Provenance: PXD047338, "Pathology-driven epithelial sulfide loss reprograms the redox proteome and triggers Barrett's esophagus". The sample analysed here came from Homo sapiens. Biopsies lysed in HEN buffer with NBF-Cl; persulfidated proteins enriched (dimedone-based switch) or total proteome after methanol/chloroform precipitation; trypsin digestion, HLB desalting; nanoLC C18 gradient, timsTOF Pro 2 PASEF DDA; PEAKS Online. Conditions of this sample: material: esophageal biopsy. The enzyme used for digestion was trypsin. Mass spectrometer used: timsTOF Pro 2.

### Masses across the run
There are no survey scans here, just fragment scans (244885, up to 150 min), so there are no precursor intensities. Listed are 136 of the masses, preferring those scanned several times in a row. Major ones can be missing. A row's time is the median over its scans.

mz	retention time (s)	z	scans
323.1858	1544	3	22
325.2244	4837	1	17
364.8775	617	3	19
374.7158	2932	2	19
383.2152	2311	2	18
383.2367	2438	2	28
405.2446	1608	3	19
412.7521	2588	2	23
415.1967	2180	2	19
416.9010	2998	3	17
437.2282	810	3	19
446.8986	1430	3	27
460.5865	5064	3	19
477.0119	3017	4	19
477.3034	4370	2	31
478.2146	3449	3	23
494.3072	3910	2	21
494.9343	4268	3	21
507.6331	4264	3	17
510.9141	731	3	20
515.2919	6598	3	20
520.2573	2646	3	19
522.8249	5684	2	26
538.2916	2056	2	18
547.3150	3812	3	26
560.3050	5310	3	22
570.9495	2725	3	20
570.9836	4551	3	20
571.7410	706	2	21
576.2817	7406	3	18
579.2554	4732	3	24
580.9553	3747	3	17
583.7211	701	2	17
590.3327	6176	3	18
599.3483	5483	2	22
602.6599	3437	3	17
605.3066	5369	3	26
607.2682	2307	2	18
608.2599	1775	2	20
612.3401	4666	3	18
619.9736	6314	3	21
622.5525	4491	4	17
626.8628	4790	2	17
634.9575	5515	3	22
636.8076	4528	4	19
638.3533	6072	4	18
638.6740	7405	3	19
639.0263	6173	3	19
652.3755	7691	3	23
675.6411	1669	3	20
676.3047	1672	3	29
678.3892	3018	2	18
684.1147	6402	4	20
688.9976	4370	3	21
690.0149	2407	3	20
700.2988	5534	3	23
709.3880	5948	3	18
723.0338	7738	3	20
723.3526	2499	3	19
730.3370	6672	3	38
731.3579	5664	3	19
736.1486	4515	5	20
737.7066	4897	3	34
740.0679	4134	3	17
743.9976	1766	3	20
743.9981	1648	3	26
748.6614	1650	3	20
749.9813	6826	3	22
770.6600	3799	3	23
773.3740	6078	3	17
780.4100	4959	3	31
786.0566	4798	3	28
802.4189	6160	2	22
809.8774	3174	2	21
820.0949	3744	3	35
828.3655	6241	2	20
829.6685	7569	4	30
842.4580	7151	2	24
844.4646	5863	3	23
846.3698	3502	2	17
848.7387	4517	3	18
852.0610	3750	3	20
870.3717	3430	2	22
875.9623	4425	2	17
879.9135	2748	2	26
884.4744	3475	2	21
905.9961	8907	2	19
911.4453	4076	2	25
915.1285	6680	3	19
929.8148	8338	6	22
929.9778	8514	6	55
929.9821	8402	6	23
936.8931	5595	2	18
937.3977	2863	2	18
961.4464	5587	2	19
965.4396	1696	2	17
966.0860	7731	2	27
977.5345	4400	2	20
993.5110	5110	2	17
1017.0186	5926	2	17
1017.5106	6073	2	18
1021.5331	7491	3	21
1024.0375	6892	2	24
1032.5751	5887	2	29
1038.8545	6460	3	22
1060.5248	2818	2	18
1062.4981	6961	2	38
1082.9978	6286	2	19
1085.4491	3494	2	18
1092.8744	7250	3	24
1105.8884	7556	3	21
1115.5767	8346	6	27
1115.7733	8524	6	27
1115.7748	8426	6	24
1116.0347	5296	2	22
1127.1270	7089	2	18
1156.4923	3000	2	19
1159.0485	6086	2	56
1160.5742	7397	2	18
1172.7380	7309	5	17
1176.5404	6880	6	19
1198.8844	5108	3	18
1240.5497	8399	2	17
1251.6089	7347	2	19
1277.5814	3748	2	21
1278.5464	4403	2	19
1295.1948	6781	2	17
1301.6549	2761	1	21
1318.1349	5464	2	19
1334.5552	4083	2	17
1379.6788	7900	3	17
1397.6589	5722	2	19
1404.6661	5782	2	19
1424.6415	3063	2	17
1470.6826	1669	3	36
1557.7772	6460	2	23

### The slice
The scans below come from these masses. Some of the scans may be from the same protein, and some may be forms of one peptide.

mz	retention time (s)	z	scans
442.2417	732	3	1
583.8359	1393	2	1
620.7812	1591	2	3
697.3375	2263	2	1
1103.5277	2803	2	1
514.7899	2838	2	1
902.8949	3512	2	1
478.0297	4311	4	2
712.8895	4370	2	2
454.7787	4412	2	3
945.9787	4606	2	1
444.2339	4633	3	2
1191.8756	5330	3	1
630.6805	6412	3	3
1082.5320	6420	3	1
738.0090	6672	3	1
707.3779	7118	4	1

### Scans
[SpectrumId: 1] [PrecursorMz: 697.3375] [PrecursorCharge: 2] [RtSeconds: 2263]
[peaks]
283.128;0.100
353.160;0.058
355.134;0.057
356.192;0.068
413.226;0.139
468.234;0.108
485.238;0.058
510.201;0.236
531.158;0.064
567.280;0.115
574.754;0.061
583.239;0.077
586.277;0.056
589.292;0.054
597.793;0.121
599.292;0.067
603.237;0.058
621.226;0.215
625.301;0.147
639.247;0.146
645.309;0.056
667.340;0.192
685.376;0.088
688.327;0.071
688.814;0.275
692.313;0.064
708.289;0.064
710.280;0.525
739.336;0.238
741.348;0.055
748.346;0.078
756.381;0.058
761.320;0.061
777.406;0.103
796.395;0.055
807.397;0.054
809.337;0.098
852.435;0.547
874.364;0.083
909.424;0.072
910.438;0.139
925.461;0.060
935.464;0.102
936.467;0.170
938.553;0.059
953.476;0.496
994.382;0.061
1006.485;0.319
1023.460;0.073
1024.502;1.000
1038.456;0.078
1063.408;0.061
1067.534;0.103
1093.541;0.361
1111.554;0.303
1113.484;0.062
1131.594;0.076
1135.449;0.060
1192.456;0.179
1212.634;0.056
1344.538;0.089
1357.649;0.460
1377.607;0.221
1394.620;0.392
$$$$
Top candidate: RAQGPDGGLTASTY 0.99
Assigned peaks: y2 283.128 | b4 413.226 | b10-H2O++ 468.234 | b13-H2O++ 597.793 | b6 625.301 | precursor-H2O++ 688.327 | precursor-NH3++ 688.814 | b8 739.336 | b9 852.435 | b10-H2O 935.464 | b10-NH3 936.467 | b10 953.476 | b11 1024.502 | y11 1038.456 | b12-H2O 1093.541 | b12 1111.554

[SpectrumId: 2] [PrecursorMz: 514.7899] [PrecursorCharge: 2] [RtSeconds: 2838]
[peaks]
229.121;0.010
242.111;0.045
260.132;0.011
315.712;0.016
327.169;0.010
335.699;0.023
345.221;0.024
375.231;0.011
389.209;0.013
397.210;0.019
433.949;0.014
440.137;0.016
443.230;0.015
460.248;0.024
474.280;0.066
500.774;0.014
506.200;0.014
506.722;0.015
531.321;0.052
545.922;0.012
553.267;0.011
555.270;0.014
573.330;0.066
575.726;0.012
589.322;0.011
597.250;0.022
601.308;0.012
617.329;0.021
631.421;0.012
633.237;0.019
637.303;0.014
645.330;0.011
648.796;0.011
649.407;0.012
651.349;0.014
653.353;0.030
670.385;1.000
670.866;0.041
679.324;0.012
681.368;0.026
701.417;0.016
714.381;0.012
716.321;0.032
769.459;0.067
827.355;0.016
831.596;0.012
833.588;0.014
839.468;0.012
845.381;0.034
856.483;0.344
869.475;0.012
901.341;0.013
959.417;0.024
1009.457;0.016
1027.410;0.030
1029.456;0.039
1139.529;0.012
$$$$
Top candidate: TASVPLDAVR 0.99
Assigned peaks: b3-H2O 242.111 | y6++ 335.699 | y3 345.221 | y4-NH3 443.230 | y4 460.248 | y5 573.330 | y6-NH3 653.353 | y6 670.385 | y7 769.459 | y8-NH3 839.468 | y8 856.483

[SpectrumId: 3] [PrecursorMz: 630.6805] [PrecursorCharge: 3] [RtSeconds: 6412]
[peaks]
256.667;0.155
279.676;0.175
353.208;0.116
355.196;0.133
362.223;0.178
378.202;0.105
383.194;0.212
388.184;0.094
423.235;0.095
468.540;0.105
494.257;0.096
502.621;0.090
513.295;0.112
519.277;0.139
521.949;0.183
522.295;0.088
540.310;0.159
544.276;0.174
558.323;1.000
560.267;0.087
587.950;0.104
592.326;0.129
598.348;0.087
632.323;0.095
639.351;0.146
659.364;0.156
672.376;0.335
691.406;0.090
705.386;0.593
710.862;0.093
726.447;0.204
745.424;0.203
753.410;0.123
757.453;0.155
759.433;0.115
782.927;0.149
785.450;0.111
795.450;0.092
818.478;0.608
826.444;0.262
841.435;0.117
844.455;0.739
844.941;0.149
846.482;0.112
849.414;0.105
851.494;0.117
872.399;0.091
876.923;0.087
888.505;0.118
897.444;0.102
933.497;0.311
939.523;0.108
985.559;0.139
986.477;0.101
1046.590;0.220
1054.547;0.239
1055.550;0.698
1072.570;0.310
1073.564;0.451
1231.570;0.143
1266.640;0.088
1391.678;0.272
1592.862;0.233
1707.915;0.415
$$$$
Top candidate: EATVKPFAIDIFPVTNK 0.90
Assigned peaks: b7-H2O++ 378.202 | b4-H2O 383.194 | y5-H2O 540.310 | int. PFAID 544.276 | y5 558.323 | y12-H2O++ 672.376 | y6 705.386 | y13++ 745.424 | y7 818.478 | b8-H2O 826.444 | b8 844.455 | y8 933.497 | b9-H2O 939.523 | y9 1046.590 | b10-H2O 1054.547 | b10-NH3 1055.550 | b10 1072.570

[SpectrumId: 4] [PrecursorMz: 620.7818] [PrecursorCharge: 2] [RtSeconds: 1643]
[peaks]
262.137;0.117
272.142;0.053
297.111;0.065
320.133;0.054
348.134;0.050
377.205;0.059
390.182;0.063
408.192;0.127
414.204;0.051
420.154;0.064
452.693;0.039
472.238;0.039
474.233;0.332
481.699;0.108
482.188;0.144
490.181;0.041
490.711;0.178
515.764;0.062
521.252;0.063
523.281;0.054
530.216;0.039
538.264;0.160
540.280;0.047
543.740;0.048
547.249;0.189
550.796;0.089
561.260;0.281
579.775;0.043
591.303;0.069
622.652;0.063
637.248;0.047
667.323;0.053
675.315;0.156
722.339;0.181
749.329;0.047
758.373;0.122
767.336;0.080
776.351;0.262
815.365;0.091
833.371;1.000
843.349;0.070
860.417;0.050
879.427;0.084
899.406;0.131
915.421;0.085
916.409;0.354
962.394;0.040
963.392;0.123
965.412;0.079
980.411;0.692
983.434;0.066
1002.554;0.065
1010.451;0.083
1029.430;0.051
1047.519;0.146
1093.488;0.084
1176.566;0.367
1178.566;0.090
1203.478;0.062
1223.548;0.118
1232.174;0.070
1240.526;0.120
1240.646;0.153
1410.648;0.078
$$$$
Top candidate: FLM(ox)GTNSPDSR 0.99
Assigned peaks: b3-H2O 390.182 | b3 408.192 | int. M(ox)GTN 420.154 | y4 474.233 | y9-H2O++ 481.699 | y9-NH3++ 482.188 | y9++ 490.711 | y10++ 547.249 | y5 561.260 | y6 675.315 | b7-H2O 749.329 | b7 767.336 | y7 776.351 | y8-H2O 815.365 | y8 833.371 | b9-CH4SO 915.421 | y9-CH4SO 916.409 | b9-NH3 962.394 | y9-NH3 963.392 | y9 980.411 | y10 1093.488

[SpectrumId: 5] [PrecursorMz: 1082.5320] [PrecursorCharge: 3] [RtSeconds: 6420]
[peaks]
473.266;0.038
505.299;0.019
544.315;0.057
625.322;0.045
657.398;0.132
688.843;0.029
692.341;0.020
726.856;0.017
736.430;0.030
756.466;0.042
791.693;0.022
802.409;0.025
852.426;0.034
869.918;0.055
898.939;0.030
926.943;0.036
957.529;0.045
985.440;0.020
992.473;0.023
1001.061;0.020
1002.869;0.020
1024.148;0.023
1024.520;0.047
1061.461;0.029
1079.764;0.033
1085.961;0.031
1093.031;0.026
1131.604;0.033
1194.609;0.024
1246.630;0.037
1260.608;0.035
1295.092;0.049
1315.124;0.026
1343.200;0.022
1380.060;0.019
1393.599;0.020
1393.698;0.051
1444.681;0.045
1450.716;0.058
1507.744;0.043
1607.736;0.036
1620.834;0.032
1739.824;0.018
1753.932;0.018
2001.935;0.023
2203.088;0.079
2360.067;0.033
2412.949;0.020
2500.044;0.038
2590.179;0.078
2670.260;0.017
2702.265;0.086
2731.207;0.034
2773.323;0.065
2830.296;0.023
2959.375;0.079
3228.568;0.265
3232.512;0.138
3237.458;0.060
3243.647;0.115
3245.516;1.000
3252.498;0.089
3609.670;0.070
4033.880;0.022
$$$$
Top candidate: RAQGPDGGLTASTYSYLGGFDSSSNVLAGQLR 0.90
Assigned peaks: y5 544.315 | y6 657.398 | y13-NH3++ 688.843 | y7 756.466 | y16-NH3++ 802.409 | b9 852.426 | b17++ 869.918 | b19++ 926.943 | y9 957.529 | b11 1024.520 | y11 1131.604 | y12 1246.630 | b26++ 1295.092 | y13 1393.698 | b15-H2O 1444.681 | y14 1450.716 | y15 1507.744 | b16-H2O 1607.736 | y16 1620.834 | b27 2702.265 | b28 2773.323 | b29 2830.296

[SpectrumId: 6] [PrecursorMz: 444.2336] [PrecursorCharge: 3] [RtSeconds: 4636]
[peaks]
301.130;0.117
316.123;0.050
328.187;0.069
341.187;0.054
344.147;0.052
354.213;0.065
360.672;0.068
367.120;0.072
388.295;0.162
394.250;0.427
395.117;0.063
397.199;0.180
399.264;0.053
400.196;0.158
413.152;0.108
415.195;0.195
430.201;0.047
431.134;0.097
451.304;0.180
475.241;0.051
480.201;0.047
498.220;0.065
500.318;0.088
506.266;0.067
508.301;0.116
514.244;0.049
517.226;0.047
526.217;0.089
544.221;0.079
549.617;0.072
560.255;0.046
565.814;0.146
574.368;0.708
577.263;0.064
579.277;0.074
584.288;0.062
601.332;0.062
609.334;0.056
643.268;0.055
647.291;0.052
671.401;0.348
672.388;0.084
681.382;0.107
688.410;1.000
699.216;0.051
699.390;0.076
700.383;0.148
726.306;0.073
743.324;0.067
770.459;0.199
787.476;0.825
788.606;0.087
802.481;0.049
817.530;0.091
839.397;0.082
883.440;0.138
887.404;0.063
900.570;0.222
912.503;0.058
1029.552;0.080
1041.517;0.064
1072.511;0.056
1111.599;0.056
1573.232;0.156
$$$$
Top candidate: EADDIVNWLKK 0.99
Assigned peaks: int. NW 301.130 | int. DIV 328.187 | int. DDI 344.147 | y3 388.295 | y6++ 394.250 | int. VNW 400.196 | b4 431.134 | y8++ 508.301 | b5-H2O 526.217 | b5 544.221 | y9++ 565.814 | y4 574.368 | b10-NH3++ 584.288 | y10++ 601.332 | y5 688.410 | y6-NH3 770.459 | y6 787.476 | y7 900.570

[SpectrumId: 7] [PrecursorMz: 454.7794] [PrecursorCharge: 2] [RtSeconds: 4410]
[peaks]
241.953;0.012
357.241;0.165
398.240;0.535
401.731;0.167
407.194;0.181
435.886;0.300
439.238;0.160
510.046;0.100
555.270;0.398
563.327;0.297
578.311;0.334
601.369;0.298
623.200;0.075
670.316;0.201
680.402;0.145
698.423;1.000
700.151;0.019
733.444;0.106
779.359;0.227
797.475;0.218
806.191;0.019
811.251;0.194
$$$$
Top candidate: LPPGTPKAK 0.99
Assigned peaks: y8++ 398.240 | b6 563.327 | y6 601.369 | y7-H2O 680.402 | y7 698.423

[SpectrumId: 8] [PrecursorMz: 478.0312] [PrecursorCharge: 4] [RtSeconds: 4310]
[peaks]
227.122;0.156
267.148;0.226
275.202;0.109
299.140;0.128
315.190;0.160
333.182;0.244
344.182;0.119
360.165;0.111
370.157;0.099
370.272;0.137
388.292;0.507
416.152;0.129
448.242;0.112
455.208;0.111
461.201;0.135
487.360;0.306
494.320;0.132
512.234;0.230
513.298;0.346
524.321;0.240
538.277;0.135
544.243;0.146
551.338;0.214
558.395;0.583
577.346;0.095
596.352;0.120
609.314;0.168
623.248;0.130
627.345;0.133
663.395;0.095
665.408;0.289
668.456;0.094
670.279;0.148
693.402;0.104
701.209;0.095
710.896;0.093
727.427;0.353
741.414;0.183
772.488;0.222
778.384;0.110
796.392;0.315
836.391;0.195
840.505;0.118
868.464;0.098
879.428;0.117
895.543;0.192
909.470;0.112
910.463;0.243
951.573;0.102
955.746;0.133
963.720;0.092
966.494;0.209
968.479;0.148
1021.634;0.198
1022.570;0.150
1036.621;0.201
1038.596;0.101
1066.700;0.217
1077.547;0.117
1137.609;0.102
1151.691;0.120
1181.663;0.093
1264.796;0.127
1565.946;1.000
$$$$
Top candidate: TELLQRPGIEDVAVLKK 0.90
Assigned peaks: b3 344.182 | y3 388.292 | y4 487.360 | int. PGIED 512.234 | y5 558.395 | b6 741.414 | y7 772.488 | y16-H2O++ 895.543 | b10 1137.609 | y14 1565.946

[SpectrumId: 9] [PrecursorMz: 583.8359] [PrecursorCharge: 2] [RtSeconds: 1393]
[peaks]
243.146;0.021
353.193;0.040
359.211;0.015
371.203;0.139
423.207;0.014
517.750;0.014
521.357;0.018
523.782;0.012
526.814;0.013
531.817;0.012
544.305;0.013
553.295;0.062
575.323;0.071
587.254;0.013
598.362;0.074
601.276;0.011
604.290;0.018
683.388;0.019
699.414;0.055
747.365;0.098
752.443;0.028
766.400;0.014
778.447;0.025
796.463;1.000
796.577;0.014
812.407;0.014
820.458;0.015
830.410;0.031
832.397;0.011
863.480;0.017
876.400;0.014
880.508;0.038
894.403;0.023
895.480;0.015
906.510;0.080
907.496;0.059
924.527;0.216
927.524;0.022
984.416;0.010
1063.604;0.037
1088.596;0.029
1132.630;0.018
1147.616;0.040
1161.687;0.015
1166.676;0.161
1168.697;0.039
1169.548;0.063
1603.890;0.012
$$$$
Top candidate: NKQPTPVNIR 0.99
Assigned peaks: b2 243.146 | b3-H2O 353.193 | b3 371.203 | y9++ 526.814 | precursor-NH3++ 575.323 | y5 598.362 | y6 699.414 | y7-H2O 778.447 | y7 796.463 | y8-H2O 906.510 | y8-NH3 907.496 | y8 924.527

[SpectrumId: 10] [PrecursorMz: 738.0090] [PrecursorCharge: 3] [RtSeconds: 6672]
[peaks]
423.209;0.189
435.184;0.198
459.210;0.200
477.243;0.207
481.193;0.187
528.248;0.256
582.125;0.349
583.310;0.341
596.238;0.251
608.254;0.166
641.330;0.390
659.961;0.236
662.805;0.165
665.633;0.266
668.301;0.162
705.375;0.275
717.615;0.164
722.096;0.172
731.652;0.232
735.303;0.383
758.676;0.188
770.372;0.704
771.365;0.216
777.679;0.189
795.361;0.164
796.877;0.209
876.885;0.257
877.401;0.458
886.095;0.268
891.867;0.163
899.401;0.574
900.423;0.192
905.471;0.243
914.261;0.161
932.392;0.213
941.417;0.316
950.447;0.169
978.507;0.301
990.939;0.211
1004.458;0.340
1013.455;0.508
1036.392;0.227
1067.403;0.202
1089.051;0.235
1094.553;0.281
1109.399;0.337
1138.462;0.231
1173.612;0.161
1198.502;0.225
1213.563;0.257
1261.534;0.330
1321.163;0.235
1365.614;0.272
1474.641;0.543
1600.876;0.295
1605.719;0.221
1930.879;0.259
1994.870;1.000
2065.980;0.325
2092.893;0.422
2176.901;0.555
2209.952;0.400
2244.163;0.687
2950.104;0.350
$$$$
Top candidate: no reliable match

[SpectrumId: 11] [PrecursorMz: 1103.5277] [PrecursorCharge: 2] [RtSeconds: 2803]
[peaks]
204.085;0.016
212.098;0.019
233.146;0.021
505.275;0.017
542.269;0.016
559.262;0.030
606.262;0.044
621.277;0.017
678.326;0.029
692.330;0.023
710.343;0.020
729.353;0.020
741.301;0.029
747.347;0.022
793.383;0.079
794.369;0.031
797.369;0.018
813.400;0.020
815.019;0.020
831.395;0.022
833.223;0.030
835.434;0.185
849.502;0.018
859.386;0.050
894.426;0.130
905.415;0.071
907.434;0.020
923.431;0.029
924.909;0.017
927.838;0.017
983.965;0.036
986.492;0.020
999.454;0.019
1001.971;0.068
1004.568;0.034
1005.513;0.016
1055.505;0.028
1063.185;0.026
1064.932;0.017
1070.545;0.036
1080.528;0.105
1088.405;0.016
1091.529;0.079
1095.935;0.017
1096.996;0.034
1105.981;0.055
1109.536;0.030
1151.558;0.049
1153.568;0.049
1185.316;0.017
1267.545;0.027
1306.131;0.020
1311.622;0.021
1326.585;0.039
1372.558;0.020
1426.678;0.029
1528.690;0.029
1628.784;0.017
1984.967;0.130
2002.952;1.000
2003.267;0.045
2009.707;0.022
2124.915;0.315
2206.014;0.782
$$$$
Top candidate: IDDIPGLSDTSPDLSSRSSSR picked at isotope +1 0.60
Assigned peaks: y10 1091.529 | b13 1326.585

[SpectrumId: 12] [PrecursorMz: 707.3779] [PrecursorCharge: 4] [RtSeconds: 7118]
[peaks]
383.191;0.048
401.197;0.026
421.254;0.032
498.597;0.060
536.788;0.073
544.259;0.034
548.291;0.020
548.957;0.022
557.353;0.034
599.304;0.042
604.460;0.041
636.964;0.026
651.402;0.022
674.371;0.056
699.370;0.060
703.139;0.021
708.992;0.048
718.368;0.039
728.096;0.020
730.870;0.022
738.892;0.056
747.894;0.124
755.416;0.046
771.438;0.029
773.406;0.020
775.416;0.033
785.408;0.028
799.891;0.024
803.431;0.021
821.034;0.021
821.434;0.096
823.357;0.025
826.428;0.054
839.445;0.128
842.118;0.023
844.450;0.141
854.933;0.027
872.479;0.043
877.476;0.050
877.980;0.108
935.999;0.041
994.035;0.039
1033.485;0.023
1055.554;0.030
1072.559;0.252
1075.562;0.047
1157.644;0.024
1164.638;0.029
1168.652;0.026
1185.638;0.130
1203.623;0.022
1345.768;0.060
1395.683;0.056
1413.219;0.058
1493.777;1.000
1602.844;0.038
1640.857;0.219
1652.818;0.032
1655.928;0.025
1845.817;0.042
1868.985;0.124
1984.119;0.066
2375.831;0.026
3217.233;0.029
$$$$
Top candidate: EATVKPFAIDIFPVTN(deam)KDFRDFVR 0.35
Assigned peaks: b4-H2O 383.191 | b4 401.197 | y3 421.254 | b10++ 536.788 | y9++ 599.304 | y5-H2O 674.371 | y11++ 699.370 | y12-H2O++ 738.892 | y12++ 747.894 | b7-H2O 755.416 | b7 773.406 | y13++ 821.434 | y6 839.445 | b8 844.450 | y14++ 877.980 | b10-NH3 1055.554 | b10 1072.559 | b11 1185.638 | b21++ 1203.623

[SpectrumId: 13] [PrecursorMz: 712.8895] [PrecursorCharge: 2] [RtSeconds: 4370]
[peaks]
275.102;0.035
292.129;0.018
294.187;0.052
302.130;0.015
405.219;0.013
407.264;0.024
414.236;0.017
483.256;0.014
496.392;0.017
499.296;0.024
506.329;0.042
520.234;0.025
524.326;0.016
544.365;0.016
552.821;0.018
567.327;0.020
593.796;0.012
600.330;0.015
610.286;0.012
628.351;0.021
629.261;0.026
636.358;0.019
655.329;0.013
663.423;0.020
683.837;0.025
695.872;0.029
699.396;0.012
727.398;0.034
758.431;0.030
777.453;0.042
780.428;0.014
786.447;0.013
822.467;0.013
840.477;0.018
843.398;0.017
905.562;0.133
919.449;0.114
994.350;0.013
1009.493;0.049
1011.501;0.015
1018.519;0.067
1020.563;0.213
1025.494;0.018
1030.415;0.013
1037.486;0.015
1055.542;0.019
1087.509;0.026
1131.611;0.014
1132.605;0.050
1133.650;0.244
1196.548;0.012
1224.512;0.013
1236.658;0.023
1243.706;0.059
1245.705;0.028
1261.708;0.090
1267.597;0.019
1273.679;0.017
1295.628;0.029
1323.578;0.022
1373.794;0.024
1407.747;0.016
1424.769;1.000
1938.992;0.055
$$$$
Top candidate: YQLDKDGVVLFK 0.99
Assigned peaks: b2-NH3 275.102 | b2 292.129 | y2 294.187 | b3 405.219 | y3 407.264 | y4 506.329 | b4 520.234 | y10++ 567.327 | y7 777.453 | y8 905.562 | b8 919.449 | b9 1018.519 | y9 1020.563 | b10 1131.611 | y10 1133.650 | y11-H2O 1243.706 | y11 1261.708 | precursor 1424.769

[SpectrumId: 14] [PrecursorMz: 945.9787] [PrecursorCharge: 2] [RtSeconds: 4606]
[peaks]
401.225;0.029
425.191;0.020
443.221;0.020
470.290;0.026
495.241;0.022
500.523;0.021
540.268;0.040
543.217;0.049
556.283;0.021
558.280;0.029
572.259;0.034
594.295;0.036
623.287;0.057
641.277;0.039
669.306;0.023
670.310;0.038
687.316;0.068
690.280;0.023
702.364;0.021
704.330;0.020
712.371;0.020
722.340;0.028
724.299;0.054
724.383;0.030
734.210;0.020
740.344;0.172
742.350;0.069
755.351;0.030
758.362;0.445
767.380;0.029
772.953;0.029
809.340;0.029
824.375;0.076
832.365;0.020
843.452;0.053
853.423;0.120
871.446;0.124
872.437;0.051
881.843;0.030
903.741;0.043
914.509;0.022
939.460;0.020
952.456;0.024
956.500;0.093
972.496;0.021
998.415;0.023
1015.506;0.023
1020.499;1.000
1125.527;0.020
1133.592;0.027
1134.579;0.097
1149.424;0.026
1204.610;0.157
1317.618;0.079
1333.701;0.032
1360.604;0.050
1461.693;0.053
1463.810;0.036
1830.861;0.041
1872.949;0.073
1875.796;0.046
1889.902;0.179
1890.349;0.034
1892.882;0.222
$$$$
Top candidate: SVELEEALPVTTAEGM(ox)AK 0.90
Assigned peaks: b5-H2O 540.268 | b5 558.280 | y12-NH3++ 594.295 | b6-H2O 669.306 | b6 687.316 | b7-H2O 740.344 | b7 758.362 | y8 824.375 | a8 843.452 | b8-H2O 853.423 | b8 871.446 | y10-CH4SO 956.500 | y10 1020.499 | y11 1133.592 | y12 1204.610

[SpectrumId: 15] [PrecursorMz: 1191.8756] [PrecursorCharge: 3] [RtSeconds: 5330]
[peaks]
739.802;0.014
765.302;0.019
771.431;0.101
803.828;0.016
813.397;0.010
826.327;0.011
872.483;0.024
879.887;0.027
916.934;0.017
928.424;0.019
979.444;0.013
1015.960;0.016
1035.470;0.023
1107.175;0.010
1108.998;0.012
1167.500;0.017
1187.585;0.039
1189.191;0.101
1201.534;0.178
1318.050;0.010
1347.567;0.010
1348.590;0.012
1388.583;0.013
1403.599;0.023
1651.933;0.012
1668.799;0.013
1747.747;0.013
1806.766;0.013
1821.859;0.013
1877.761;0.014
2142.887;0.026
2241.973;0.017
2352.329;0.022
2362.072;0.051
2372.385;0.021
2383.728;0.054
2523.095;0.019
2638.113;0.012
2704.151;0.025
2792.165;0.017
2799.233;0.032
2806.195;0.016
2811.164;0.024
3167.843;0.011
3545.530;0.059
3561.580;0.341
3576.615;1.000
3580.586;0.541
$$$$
Top candidate: no confident match

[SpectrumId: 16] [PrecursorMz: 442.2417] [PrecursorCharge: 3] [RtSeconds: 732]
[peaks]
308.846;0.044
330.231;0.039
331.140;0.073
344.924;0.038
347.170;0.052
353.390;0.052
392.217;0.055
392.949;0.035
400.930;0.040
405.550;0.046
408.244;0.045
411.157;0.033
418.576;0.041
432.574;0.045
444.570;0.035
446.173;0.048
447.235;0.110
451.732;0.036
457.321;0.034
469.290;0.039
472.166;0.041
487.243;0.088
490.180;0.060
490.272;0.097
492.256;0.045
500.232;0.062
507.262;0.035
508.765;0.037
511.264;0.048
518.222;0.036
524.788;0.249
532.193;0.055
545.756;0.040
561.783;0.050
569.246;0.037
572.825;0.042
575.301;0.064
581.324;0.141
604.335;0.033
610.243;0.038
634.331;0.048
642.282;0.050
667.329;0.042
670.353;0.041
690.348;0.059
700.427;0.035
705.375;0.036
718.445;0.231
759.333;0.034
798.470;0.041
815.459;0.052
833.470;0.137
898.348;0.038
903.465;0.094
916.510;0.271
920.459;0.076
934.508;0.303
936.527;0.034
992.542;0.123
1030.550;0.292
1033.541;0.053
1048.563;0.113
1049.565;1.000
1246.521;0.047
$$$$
Top candidate: YLGGTDDTVKKK 0.90
Assigned peaks: y10++ 524.788 | y11++ 581.324 | y6-H2O 700.427 | y6 718.445 | y7-H2O 815.459 | y7 833.470 | y8-H2O 916.510 | y8 934.508 | y10-H2O 1030.550 | y10 1048.563

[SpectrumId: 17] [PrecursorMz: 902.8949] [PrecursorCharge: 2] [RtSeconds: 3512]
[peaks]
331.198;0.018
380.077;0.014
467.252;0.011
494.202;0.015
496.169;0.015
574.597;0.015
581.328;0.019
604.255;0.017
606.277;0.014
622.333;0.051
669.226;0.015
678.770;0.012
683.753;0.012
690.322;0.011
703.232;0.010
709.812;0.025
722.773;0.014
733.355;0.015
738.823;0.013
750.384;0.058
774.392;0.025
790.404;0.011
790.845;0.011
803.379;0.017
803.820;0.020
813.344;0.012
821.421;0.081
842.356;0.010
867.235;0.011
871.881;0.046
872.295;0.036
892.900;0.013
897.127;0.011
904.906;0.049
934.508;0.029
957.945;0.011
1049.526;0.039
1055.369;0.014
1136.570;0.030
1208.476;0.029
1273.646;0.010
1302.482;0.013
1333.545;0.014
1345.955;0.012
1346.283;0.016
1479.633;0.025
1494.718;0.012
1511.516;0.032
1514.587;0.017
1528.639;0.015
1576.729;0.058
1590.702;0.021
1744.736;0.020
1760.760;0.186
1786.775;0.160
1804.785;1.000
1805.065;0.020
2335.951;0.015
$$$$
Top candidate: VDATEESDLAQQYGVR, carrying an aluminium ion in place of three protons (+23.958 Da) at an undetermined site 0.90
Assigned peaks: y5 622.333 | b6 669.226 | y12++ 709.812 | y6-NH3 733.355 | y6 750.384 | y7 821.421 | y8 934.508 | y9 1049.526 | y10 1136.570 | b14-NH3 1514.587 | y14 1590.702 | precursor 1804.785

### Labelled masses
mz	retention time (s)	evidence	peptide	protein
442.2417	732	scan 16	YLGGTDDTVKKK	CES1
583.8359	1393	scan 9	NKQPTPVNIR	CHTOP
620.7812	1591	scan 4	FLM(ox)GTNSPDSR	SUMF2
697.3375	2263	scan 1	RAQGPDGGLTASTY	NAPRT
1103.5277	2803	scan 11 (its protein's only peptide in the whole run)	IDDIPGLSDTSPDLSSRSSSR picked at isotope +1 (uncertain)	SLC12A6, if the peptide is right (rests on one peptide)
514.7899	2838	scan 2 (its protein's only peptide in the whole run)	TASVPLDAVR	MRPL38 (rests on one peptide)
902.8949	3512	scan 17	VDATEESDLAQQYGVR plus an aluminium ion in place of three protons (+23.958 Da), site not determined	P4HB
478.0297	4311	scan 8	TELLQRPGIEDVAVLKK	EEA1
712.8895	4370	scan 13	YQLDKDGVVLFK	P4HB
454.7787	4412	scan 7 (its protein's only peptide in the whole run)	LPPGTPKAK	TRAPPC14 (rests on one peptide)
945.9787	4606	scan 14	SVELEEALPVTTAEGM(ox)AK	H1-10
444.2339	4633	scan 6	EADDIVNWLKK	P4HB
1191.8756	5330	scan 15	not assigned	-
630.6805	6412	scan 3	EATVKPFAIDIFPVTNK	SUMF2
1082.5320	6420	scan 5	RAQGPDGGLTASTYSYLGGFDSSSNVLAGQLR	NAPRT
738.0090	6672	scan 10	not assigned	-
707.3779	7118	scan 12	EATVKPFAIDIFPVTN(deam)KDFRDFVR (only a guess)	SUMF2, if the peptide is right

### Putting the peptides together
- Scans 1 and 5: 2 peptides of Nicotinate phosphoribosyltransferase (NAPRT, Q6XQN6). These scans cover residues 172-203 of its 538 residues.
- Scans 3 and 4: 2 peptides of Inactive C-alpha-formylglycine-generating enzyme 2 (SUMF2, Q8NBJ7). These scans cover residues 38-48 and 56-72 of its 301 residues. Scan 12 may belong here too.
- Scans 6, 13 and 17: 3 peptides of Protein disulfide-isomerase (P4HB, P07237). These scans cover residues 82-97, 121-131 and 196-207 of its 508 residues.